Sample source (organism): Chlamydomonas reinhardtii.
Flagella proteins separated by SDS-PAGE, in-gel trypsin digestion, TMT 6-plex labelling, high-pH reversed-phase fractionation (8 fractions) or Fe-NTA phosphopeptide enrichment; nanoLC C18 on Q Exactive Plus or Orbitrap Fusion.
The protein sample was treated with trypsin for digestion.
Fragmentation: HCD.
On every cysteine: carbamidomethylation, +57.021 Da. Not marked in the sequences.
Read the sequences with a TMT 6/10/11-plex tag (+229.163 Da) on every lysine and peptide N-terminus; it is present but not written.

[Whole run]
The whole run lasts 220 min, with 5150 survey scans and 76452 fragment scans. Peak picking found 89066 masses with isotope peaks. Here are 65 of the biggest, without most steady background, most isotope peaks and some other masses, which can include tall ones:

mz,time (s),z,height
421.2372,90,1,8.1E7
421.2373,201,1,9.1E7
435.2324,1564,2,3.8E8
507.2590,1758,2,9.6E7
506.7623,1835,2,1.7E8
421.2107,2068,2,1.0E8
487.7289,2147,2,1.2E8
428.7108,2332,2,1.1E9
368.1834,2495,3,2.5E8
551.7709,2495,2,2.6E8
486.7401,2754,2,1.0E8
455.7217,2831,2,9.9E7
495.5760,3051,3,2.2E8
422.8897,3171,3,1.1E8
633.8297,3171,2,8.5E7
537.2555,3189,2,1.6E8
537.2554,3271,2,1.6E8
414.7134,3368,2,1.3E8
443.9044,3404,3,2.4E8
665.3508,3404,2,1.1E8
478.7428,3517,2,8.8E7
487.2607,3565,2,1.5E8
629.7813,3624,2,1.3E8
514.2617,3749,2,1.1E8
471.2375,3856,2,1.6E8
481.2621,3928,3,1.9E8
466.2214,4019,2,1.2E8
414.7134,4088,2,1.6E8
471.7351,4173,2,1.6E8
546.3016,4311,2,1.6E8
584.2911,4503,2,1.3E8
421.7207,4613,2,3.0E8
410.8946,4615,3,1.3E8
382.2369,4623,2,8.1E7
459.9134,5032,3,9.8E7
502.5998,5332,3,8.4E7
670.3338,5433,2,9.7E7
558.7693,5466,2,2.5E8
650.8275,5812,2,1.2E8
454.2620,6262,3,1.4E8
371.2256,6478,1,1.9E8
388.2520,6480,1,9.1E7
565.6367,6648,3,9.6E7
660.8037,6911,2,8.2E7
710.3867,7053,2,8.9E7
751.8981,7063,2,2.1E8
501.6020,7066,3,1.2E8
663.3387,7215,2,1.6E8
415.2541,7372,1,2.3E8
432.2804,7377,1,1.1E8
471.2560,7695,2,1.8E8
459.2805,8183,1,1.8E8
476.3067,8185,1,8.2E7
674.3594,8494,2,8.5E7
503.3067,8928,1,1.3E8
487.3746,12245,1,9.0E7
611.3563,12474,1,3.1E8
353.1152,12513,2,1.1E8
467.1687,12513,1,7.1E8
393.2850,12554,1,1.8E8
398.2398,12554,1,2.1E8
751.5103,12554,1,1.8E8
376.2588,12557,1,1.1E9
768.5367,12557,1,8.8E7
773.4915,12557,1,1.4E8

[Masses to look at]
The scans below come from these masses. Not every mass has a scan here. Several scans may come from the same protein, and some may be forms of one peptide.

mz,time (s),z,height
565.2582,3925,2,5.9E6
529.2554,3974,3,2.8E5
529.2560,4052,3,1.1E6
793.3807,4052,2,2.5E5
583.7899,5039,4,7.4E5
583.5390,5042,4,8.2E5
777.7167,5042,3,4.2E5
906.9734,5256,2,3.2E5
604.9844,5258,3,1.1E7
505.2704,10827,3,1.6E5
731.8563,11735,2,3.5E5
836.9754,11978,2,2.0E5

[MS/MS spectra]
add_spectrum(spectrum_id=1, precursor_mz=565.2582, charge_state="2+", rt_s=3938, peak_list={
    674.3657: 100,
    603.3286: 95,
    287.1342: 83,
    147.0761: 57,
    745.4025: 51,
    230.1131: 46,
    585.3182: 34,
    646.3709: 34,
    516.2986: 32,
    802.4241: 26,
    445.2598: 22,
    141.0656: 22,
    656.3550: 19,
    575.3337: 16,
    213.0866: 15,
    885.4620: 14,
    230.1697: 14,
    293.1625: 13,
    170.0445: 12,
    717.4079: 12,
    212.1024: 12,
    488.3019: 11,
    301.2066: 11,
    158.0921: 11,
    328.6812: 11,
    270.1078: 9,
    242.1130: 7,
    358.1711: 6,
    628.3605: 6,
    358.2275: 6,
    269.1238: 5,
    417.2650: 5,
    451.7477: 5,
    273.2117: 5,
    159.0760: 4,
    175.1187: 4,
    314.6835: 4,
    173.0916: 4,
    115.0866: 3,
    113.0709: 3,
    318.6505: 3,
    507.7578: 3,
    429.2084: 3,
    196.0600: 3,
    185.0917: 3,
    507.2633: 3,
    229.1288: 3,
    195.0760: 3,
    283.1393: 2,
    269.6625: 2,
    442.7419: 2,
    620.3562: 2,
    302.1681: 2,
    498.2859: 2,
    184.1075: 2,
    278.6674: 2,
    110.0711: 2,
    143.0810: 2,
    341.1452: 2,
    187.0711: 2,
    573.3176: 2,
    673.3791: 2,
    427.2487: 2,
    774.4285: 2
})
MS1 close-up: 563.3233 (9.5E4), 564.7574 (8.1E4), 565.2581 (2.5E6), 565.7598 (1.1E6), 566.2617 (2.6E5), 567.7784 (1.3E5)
Fragment assignments: y1 at 147.0761, b1 at 301.2066, b2 at 358.2275, b3 at 445.2598, b4 at 516.2986, b5 at 603.3286, b6 at 674.3657, b7 at 745.4025, b8 at 802.4241, y2-H3PO4 at 230.1131, y3-H3PO4 at 287.1342, y4-H3PO4 at 358.1711, y5-H3PO4 at 429.2084, b3-H2O at 427.2487, b4-H2O at 498.2859, b5-H2O at 585.3182, b6-H2O at 656.3550, b9-H3PO4 at 885.4620, a1 at 273.2117, a3 at 417.2650, a4 at 488.3019, a5 at 575.3337, a6 at 646.3709, a7 at 717.4079, a8 at 774.4285, internal AA-CO at 115.0866, internal SA-H2O at 141.0656, internal AA at 143.0810, internal SA at 159.0760, intact tag at 230.1697
ID: AGSASAAGT(ph)Q
Assignment confidence: confident
Protein: Uncharacterized protein (CHLRE_02g107850v5, A8I3T3)

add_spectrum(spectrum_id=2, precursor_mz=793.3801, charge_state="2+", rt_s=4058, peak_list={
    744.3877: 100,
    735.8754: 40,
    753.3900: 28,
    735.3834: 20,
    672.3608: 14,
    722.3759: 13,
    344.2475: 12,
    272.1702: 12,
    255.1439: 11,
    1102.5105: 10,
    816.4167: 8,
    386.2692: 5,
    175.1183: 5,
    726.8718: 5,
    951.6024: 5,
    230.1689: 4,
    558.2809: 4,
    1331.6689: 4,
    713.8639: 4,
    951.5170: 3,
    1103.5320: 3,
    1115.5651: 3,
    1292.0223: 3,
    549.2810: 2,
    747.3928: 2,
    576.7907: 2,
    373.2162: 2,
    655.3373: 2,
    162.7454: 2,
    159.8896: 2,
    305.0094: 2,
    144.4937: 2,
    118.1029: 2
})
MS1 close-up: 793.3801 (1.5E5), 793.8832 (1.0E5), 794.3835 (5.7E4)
Fragment assignments: y1 at 175.1183, y2 at 272.1702, y3 at 373.2162, y7 at 747.3928, b1 at 386.2692, b5 at 672.3608, y2-NH3 at 255.1439, y8-H3PO4 at 816.4167, y12-H3PO4 at 1102.5105, b5-NH3 at 655.3373, b10-H3PO4 at 1115.5651, b10-H3PO4^2 at 558.2809, precursor-H3PO4^2 at 744.3877, intact tag at 230.1689
ID: RGGGDS(ph)TSVSTPR
Assignment confidence: likely
Alternatives: RGGGDSTSVS(ph)TPR (unlikely); RGGGDSTS(ph)VSTPR (unlikely)
Same sequence; the site is what is uncertain.
Protein: 5'-nucleotidase (CHLRE_03g180600v5, A0A2K3DXR8)

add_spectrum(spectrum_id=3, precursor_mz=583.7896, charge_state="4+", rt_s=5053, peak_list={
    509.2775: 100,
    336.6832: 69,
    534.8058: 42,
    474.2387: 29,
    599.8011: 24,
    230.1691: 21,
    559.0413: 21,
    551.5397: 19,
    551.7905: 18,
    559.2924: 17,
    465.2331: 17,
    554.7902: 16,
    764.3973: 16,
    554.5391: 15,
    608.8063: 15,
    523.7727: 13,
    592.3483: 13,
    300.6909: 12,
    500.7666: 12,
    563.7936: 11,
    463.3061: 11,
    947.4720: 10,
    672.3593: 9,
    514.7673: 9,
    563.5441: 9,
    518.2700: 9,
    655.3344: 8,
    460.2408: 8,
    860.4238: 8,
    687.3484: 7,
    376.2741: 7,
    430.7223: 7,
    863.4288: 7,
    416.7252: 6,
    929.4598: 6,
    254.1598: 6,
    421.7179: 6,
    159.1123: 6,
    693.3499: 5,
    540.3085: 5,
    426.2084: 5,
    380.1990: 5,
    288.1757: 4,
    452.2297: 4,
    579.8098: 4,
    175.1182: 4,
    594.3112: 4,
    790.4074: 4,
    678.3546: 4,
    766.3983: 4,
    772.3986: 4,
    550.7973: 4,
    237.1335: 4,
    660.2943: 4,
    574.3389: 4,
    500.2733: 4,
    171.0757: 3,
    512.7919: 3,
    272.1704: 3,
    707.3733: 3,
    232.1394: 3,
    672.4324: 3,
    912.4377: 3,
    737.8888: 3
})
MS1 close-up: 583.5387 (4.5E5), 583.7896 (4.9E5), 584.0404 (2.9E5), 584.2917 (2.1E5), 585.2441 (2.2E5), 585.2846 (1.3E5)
Fragment assignments: y1 at 376.2741, y2 at 463.3061, y3 at 592.3483, y4 at 707.3733, y5 at 764.3973, y7^2 at 509.2775, b5 at 672.3593, b5^2 at 336.6832, b6^2 at 380.1990, b7^2 at 430.7223, b8 at 947.4720, b8^2 at 474.2387, b9^2 at 523.7727, y3-H2O at 574.3389, y7-H2O^2 at 500.2733, y7-NH3^2 at 500.7666, y8-H3PO4^2 at 550.7973, y9-H3PO4^2 at 594.3112, y12-H3PO4^2 at 737.8888, b4-NH3 at 540.3085, b5-NH3 at 655.3344, b7-H2O^2 at 421.7179, b8-H2O at 929.4598, b8-H2O^2 at 465.2331, b9-H2O^2 at 514.7673, b11-H3PO4^2 at 608.8063, precursor-H3PO4^4 at 559.0413, internal PR at 254.1598, internal PRGD at 426.2084, intact tag at 230.1691, precursor-H3PO4^4+i at 559.2924
ID: RGGGDSTSVST(ph)PRGDESK selected as M+1
Assignment confidence: confident
Protein: 5'-nucleotidase (CHLRE_03g180600v5, A0A2K3DXR8)

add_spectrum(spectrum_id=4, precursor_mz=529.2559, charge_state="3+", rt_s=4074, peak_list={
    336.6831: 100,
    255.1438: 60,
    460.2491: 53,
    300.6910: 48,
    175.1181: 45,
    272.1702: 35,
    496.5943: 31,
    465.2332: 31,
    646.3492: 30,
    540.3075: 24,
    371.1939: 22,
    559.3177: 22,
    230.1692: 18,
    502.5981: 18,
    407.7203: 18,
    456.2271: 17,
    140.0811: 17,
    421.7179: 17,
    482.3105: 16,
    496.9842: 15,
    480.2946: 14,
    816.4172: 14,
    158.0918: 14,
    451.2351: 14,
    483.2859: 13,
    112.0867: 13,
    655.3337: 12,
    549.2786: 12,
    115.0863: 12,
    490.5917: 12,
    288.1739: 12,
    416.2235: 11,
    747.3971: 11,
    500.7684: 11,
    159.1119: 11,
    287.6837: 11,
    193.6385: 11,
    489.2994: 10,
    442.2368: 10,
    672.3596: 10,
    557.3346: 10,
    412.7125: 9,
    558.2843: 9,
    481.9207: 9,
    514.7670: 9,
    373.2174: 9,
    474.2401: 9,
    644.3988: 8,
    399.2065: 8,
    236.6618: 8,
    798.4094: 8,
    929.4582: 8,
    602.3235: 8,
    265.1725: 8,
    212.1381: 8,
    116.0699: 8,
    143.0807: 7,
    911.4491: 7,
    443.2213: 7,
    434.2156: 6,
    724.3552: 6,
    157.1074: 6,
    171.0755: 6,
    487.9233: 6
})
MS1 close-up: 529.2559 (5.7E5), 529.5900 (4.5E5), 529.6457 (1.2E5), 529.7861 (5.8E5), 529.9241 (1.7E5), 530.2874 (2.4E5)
Fragment assignments: y1 at 175.1181, y2 at 272.1702, y3 at 373.2174, y4 at 460.2491, y5 at 559.3177, y6 at 646.3492, y7 at 747.3971, b1^2 at 193.6385, b4 at 557.3346, b5 at 672.3596, b5^2 at 336.6831, y1-H2O at 157.1074, y1-NH3 at 158.0918, y2-NH3 at 255.1438, y4-H2O at 442.2368, y4-NH3 at 443.2213, y8-H3PO4 at 816.4172, b3-NH3 at 483.2859, b4-NH3 at 540.3075, b5-NH3 at 655.3337, b6-H3PO4^2 at 371.1939, b7-H3PO4^2 at 421.7179, b8-H3PO4 at 929.4582, b8-H3PO4^2 at 465.2332, b9-H3PO4^2 at 514.7670, b10-H3PO4^2 at 558.2843, precursor-H3PO4^3 at 496.5943, immonium R-NH3 at 112.0867, intact tag at 230.1692
ID: RGGGDS(ph)TSVSTPR
Assignment confidence: confident
Protein: 5'-nucleotidase (CHLRE_03g180600v5, A0A2K3DXR8)

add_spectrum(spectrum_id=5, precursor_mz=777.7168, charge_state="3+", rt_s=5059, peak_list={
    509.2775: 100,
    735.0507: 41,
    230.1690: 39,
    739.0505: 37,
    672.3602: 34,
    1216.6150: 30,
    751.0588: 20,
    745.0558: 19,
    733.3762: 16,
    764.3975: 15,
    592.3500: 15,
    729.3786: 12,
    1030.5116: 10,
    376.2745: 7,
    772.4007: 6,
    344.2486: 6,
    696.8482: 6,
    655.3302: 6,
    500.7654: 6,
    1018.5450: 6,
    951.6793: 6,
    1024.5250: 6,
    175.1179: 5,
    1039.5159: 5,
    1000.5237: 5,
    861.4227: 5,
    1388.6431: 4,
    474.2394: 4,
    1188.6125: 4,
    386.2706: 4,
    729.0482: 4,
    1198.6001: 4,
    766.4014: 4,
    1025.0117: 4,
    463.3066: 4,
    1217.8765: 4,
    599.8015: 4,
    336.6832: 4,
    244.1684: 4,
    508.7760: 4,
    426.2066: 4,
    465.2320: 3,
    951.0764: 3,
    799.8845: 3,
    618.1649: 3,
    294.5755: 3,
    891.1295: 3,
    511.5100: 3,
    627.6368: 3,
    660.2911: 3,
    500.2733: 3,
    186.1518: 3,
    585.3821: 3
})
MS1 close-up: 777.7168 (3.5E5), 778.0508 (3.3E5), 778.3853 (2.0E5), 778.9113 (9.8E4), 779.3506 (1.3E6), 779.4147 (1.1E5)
Fragment assignments: y1 at 376.2745, y2 at 463.3066, y3 at 592.3500, y5 at 764.3975, y7^2 at 509.2775, b1 at 386.2706, b5 at 672.3602, b5^2 at 336.6832, b8^2 at 474.2394, y7-NH3 at 1000.5237, y7-H2O^2 at 500.2733, y7-NH3^2 at 500.7654, b5-NH3 at 655.3302, b8-H2O^2 at 465.2320, b11-H3PO4 at 1216.6150, precursor-H3PO4^3 at 745.0558, internal PRGD at 426.2066, intact tag at 230.1690
ID: RGGGDSTSVST(ph)PRGDESK
Assignment confidence: possible
Alternatives: RGGGDS(ph)TSVSTPRGDESK (unlikely); RGGGDSTS(ph)VSTPRGDESK (unlikely); RGGGDST(ph)SVSTPRGDESK (unlikely)
Same sequence; the site is what is uncertain.
Protein: 5'-nucleotidase (CHLRE_03g180600v5, A0A2K3DXR8)

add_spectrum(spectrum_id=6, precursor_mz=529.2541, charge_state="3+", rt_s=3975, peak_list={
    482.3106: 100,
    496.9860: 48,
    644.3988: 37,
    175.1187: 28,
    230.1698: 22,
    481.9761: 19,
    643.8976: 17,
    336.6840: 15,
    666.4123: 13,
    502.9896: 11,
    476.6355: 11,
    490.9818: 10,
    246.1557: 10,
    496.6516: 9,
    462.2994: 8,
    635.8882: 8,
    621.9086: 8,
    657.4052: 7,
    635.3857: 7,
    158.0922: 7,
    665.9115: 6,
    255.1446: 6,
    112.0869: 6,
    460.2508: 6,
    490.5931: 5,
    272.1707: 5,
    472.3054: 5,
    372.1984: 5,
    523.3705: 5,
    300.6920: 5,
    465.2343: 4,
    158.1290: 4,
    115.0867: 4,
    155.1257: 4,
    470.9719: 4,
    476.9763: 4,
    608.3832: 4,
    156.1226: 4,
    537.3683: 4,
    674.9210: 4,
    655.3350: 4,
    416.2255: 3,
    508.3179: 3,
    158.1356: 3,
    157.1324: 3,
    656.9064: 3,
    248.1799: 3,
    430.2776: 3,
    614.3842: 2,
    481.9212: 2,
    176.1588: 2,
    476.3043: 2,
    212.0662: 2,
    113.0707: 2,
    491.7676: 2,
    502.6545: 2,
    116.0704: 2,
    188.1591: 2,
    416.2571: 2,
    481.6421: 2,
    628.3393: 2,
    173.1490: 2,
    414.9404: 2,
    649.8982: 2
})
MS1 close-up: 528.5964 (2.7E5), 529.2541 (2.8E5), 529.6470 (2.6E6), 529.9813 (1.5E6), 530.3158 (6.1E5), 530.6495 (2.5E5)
Same precursor as scan 4, but 2 min earlier. A modification may sit on another residue here, which would move the fragments between the two sites. Recurring here: that scan's b5^2, y1, y2 and y4.
Fragment assignments: y1 at 175.1187, y2 at 272.1707, y4 at 460.2508, b5^2 at 336.6840, y1-NH3 at 158.0922, y2-NH3 at 255.1446, y6-H3PO4 at 628.3393, b3-H2O at 482.3106, b5-NH3 at 655.3350, b8-H3PO4^2 at 465.2343, immonium R-NH3 at 112.0869, intact tag at 230.1698
ID: RGGGDSTS(ph)VSTPR
Assignment confidence: possible
Alternatives: RGGGDS(ph)TSVSTPR (unlikely); RGGGDST(ph)SVSTPR (unlikely)
Same sequence; the site is what is uncertain.
Protein: 5'-nucleotidase (CHLRE_03g180600v5, A0A2K3DXR8)

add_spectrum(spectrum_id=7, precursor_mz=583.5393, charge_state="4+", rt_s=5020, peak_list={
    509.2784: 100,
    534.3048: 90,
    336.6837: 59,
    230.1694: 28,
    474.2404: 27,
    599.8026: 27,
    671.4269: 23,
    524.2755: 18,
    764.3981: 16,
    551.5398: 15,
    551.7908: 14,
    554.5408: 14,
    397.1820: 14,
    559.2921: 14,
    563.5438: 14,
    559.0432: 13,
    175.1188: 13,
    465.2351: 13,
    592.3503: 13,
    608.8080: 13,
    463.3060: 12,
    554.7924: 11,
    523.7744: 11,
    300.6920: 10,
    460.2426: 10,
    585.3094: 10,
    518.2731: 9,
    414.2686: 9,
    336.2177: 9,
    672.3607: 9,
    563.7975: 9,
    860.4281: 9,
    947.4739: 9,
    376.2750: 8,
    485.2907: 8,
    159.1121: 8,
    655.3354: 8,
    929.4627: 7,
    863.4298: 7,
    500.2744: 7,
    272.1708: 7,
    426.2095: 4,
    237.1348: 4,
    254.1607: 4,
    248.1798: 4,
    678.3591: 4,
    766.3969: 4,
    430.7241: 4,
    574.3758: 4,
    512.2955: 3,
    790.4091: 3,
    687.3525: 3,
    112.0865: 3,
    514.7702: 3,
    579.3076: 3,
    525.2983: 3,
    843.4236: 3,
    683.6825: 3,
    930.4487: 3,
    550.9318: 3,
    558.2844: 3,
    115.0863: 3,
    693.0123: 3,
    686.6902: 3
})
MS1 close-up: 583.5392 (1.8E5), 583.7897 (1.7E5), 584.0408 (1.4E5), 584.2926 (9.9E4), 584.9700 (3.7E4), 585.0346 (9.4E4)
Fragment assignments: y1 at 376.2750, y2 at 463.3060, y3 at 592.3503, y5 at 764.3981, y7^2 at 509.2784, b5 at 672.3607, b5^2 at 336.6837, b7^2 at 430.7241, b8 at 947.4739, b8^2 at 474.2404, b9^2 at 523.7744, y7-H2O^2 at 500.2744, b5-NH3 at 655.3354, b8-H2O at 929.4627, b8-NH3 at 930.4487, b8-H2O^2 at 465.2351, b9-H2O^2 at 514.7702, b10-H2O^2 at 558.2844, b11-H3PO4^2 at 608.8080, precursor-H3PO4^4 at 559.0432, internal PR at 254.1607, internal PRGD at 426.2095, immonium R-NH3 at 112.0865, intact tag at 230.1694, precursor-H3PO4^4+i at 559.2921
ID: RGGGDSTSVST(ph)PRGDESK
Assignment confidence: likely
Alternatives: RGGGDSTSVS(ph)TPRGDESK (unlikely); RGGGDSTS(ph)VSTPRGDESK (unlikely)
Same sequence; the site is what is uncertain.
Protein: 5'-nucleotidase (CHLRE_03g180600v5, A0A2K3DXR8)

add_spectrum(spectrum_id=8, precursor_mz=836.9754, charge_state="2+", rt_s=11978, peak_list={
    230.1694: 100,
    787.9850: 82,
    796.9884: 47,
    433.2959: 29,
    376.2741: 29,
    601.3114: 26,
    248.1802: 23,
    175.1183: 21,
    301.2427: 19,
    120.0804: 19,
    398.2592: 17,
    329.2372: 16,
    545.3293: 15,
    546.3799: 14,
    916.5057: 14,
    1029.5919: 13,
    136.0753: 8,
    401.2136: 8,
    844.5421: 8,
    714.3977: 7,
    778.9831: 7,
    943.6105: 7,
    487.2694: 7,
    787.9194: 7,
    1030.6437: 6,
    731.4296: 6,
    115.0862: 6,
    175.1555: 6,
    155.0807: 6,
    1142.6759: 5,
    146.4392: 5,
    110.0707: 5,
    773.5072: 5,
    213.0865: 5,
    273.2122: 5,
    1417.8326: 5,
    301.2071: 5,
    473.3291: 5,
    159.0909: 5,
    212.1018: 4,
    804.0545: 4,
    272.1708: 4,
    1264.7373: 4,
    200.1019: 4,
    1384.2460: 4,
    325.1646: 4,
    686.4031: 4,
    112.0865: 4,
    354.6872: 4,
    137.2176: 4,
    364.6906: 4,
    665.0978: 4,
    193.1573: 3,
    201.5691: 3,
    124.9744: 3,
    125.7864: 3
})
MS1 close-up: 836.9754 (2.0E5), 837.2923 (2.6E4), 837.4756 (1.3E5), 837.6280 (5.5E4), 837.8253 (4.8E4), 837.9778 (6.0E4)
Fragment assignments: y1 at 376.2741, y2 at 433.2959, y3 at 546.3799, y5 at 773.5072, y6 at 844.5421, y7 at 943.6105, y8 at 1030.6437, b1 at 329.2372, b2-H3PO4 at 398.2592, b3-H3PO4 at 545.3293, b5-H3PO4 at 731.4296, b7-H3PO4 at 916.5057, b8-H3PO4 at 1029.5919, b9-H3PO4 at 1142.6759, a1 at 301.2427, precursor-H3PO4^2 at 787.9850, immonium F at 120.0804, intact tag at 230.1694
ID: VS(ph)FSVANILGK
Assignment confidence: confident
Protein: Calcium-dependent protein kinase (CrCDPK1, A8IHF4)

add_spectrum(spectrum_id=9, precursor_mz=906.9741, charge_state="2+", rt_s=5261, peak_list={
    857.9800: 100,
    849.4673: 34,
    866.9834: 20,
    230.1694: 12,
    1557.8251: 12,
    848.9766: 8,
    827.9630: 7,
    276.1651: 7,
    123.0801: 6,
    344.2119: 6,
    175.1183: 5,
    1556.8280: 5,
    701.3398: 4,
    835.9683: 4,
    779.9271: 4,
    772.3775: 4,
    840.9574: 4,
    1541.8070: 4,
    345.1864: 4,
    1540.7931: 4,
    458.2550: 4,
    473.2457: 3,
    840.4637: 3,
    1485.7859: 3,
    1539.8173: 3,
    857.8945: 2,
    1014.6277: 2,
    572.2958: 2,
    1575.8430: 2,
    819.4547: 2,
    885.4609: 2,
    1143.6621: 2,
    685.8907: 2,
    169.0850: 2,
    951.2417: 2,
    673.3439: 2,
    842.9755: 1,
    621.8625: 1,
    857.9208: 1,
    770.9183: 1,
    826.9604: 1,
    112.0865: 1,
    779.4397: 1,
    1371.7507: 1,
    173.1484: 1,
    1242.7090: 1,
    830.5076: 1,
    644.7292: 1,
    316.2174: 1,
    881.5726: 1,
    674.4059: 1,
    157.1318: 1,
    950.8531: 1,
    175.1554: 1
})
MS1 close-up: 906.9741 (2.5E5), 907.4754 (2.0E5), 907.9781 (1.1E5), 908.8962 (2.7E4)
Fragment assignments: y1 at 175.1183, y2 at 276.1651, b1 at 344.2119, b2 at 458.2550, b3 at 572.2958, b4 at 701.3398, b5 at 772.3775, b6 at 885.4609, b7 at 1242.7090, b7^2 at 621.8625, b8^2 at 685.8907, y3-H3PO4 at 345.1864, y4-H3PO4 at 473.2457, y5-H3PO4 at 830.5076, y7-H3PO4 at 1014.6277, y8-H3PO4 at 1143.6621, y10-H3PO4 at 1371.7507, b10-H3PO4^2 at 770.9183, a1 at 316.2174, a4 at 673.3439, precursor-H3PO4^2 at 857.9800, immonium R-NH3 at 112.0865, intact tag at 230.1694
ID: NNNEALKQS(ph)TR
Assignment confidence: probable
Protein: Calcium-dependent protein kinase (CrCDPK1, A8IHF4)

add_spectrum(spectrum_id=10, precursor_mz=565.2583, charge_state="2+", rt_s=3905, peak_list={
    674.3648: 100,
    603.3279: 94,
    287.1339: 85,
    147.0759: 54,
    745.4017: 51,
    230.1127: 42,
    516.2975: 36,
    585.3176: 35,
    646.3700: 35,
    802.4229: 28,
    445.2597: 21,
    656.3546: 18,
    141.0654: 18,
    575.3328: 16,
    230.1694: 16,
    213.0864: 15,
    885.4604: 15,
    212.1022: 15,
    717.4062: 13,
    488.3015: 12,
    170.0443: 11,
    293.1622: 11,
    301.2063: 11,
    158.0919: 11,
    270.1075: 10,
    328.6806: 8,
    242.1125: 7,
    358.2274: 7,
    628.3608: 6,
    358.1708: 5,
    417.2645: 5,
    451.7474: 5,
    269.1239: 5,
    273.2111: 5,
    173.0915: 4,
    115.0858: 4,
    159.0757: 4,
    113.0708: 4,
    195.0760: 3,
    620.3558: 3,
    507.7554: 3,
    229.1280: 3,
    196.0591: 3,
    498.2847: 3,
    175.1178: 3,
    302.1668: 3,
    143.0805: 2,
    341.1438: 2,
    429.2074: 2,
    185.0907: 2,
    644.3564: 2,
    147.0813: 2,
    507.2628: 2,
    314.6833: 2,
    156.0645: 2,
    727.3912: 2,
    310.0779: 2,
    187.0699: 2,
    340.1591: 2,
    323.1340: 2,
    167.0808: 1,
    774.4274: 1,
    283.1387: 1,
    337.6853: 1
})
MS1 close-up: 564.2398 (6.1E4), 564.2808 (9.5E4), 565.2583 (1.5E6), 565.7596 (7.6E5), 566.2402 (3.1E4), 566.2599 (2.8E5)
The same precursor as scan 1. Recurring here: scan 1's b2, b3, b4, b5, b6, b7, b8 and y1.
Fragment assignments: y1 at 147.0759, b1 at 301.2063, b2 at 358.2274, b3 at 445.2597, b4 at 516.2975, b5 at 603.3279, b6 at 674.3648, b7 at 745.4017, b8 at 802.4229, y2-H3PO4 at 230.1127, y2-H2O at 310.0779, y3-H3PO4 at 287.1339, y4-H3PO4 at 358.1708, y5-H3PO4 at 429.2074, b4-H2O at 498.2847, b5-H2O at 585.3176, b6-H2O at 656.3546, b7-H2O at 727.3912, b9-H3PO4 at 885.4604, a1 at 273.2111, a3 at 417.2645, a4 at 488.3015, a5 at 575.3328, a6 at 646.3700, a7 at 717.4062, a8 at 774.4274, internal AA-CO at 115.0858, internal SA-H2O at 141.0654, internal AA at 143.0805, internal SA at 159.0757, intact tag at 230.1694
ID: AGSASAAGT(ph)Q
Assignment confidence: confident
Protein: Uncharacterized protein (CHLRE_02g107850v5, A8I3T3)

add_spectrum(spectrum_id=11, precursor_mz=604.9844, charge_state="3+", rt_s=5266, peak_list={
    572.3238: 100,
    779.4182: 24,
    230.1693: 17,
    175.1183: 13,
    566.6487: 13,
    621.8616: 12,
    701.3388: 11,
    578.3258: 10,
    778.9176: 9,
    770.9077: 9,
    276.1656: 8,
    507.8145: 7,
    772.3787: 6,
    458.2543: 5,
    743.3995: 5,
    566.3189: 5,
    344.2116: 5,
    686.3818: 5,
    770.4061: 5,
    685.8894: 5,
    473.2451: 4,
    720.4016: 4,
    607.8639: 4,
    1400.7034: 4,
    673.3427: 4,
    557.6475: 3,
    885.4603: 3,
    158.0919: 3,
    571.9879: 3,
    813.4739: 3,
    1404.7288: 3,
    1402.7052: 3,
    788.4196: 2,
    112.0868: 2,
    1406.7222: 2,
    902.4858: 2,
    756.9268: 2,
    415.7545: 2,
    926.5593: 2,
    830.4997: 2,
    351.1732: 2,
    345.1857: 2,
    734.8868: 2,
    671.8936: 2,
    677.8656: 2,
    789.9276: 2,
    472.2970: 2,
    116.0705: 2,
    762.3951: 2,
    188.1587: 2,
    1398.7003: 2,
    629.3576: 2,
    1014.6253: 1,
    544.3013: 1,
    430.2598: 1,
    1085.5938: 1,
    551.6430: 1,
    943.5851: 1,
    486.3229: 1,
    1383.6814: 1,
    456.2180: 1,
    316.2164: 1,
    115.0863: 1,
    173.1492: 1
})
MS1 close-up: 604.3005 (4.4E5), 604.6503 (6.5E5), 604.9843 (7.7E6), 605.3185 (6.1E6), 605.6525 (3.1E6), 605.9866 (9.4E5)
The same neutral mass as scan 9, in a different charge state and at about the same time. Shared peaks include scan 9's b2, b4, b5, b6, b7^2, b8^2, y1 and y2.
Fragment assignments: y1 at 175.1183, y2 at 276.1656, b1 at 344.2116, b2 at 458.2543, b4 at 701.3388, b5 at 772.3787, b6 at 885.4603, b7^2 at 621.8616, b8^2 at 685.8894, y1-NH3 at 158.0919, y3-H3PO4 at 345.1857, y4-H3PO4 at 473.2451, y5-H3PO4 at 830.4997, y5-H3PO4^2 at 415.7545, y6-H3PO4 at 943.5851, y6-H3PO4^2 at 472.2970, y7-H3PO4 at 1014.6253, y7-H3PO4^2 at 507.8145, y9-H3PO4^2 at 629.3576, y10-H3PO4^2 at 686.3818, b9-H3PO4^2 at 720.4016, a1 at 316.2164, a2 at 430.2598, a3 at 544.3013, a4 at 673.3427, precursor-H3PO4^3 at 572.3238, internal KQ at 486.3229, immonium R-NH3 at 112.0868, intact tag at 230.1693
ID: NNNEALKQS(ph)TR
Assignment confidence: confident
Protein: Calcium-dependent protein kinase (CrCDPK1, A8IHF4)

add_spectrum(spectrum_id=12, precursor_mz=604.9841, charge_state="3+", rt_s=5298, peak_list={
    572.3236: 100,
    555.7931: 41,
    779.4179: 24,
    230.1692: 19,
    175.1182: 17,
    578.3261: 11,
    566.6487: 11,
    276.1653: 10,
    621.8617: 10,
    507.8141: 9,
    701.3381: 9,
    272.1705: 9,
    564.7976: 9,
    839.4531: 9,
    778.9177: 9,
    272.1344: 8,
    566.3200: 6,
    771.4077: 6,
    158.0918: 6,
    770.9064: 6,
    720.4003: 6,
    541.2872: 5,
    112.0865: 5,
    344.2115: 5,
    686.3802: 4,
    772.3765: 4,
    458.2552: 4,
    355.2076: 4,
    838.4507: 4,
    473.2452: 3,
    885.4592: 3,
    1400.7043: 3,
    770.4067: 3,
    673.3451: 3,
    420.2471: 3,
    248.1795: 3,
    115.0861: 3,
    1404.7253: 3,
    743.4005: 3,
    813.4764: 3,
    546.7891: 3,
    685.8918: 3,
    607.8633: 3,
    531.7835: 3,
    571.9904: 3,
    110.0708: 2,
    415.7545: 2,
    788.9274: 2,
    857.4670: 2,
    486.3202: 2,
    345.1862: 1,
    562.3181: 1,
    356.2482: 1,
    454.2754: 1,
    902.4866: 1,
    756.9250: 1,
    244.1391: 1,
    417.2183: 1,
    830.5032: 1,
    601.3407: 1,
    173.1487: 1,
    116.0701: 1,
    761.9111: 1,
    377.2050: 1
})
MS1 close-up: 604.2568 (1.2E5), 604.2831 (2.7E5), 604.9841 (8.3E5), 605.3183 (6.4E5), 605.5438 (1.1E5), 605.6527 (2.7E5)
The same precursor as scan 11. The peaks in common include scan 11's b2, b4, b5, b6, b7^2, b8^2, y1 and y2.
Fragment assignments: y1 at 175.1182, y2 at 276.1653, b1 at 344.2115, b2 at 458.2552, b4 at 701.3381, b5 at 772.3765, b6 at 885.4592, b7^2 at 621.8617, b8^2 at 685.8918, y1-NH3 at 158.0918, y3-H3PO4 at 345.1862, y4-H3PO4 at 473.2452, y5-H3PO4 at 830.5032, y5-H3PO4^2 at 415.7545, y7-H3PO4^2 at 507.8141, y10-H3PO4^2 at 686.3802, b9-H3PO4^2 at 720.4003, a4 at 673.3451, a6 at 857.4670, precursor-H3PO4^3 at 572.3236, internal KQ at 486.3202, immonium R-NH3 at 112.0865, intact tag at 230.1692
ID: NNNEALKQS(ph)TR
Assignment confidence: confident
Protein: Calcium-dependent protein kinase (CrCDPK1, A8IHF4)

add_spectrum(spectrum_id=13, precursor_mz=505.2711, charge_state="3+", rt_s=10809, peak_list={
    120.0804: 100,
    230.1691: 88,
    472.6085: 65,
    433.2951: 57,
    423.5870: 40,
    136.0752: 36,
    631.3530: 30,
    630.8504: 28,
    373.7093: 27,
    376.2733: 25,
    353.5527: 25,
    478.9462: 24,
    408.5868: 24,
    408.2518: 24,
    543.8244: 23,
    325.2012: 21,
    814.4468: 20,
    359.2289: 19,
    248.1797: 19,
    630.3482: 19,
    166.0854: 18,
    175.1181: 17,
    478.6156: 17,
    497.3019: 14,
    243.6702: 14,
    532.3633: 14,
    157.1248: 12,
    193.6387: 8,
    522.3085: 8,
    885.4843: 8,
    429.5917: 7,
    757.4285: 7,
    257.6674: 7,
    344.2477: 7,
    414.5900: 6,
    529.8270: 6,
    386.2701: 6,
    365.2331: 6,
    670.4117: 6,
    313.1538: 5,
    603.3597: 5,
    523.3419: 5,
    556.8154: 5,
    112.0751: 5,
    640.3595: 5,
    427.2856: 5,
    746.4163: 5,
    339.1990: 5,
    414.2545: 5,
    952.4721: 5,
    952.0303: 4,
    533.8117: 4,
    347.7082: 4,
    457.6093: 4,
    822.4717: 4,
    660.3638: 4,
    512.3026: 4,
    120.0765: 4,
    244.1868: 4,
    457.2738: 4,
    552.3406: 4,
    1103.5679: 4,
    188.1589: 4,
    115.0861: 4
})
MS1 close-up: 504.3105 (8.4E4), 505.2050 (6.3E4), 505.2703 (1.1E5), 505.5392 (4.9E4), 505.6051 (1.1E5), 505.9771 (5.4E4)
Fragment assignments: y1 at 166.0854, y2 at 313.1538, y3 at 670.4117, b1 at 386.2701, b1^2 at 193.6387, b2^2 at 257.6674, b3^2 at 339.1990, b2-NH3 at 497.3019, b3-NH3 at 660.3638, b4-H3PO4 at 746.4163, b4-H3PO4^2 at 373.7093, b5-H3PO4^2 at 552.3406, precursor-H3PO4^3 at 472.6085, immonium F at 120.0804, immonium Y at 136.0752, intact tag at 230.1691
ID: RQYS(ph)KFF
Assignment confidence: likely
Protein: Calcium-dependent protein kinase (CrCDPK1, A8IHF4), if the peptide is right

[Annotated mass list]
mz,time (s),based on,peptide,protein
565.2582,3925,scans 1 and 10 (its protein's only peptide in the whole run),AGSASAAGT(ph)Q,Uncharacterized protein (A8I3T3) (rests on one peptide)
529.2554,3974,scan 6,RGGGDSTS(ph)VSTPR (site uncertain),5'-nucleotidase (A0A2K3DXR8)
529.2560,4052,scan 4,RGGGDS(ph)TSVSTPR,5'-nucleotidase (A0A2K3DXR8)
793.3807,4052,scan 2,RGGGDS(ph)TSVSTPR (site uncertain),5'-nucleotidase (A0A2K3DXR8)
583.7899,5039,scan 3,RGGGDSTSVST(ph)PRGDESK selected as M+1,5'-nucleotidase (A0A2K3DXR8)
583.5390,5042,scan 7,RGGGDSTSVST(ph)PRGDESK (site uncertain),5'-nucleotidase (A0A2K3DXR8)
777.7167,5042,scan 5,RGGGDSTSVST(ph)PRGDESK (site uncertain),5'-nucleotidase (A0A2K3DXR8)
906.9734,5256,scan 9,NNNEALKQS(ph)TR,CrCDPK1
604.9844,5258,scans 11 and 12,NNNEALKQS(ph)TR,CrCDPK1
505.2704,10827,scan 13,RQYS(ph)KFF (uncertain),"CrCDPK1, if the peptide is right"
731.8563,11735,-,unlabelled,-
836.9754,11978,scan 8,VS(ph)FSVANILGK,CrCDPK1

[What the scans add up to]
- Scans 2, 3, 4, 5, 6 and 7: 2 peptides of 5'-nucleotidase (CHLRE_03g180600v5, A0A2K3DXR8). These scans cover residues 23-40 of its 703 residues.
- Scans 8, 9, 11 and 12: 2 peptides of Calcium-dependent protein kinase (CrCDPK1, A8IHF4). These scans cover residues 6-16 and 464-474 of its 484 residues. Scan 13 may belong here too.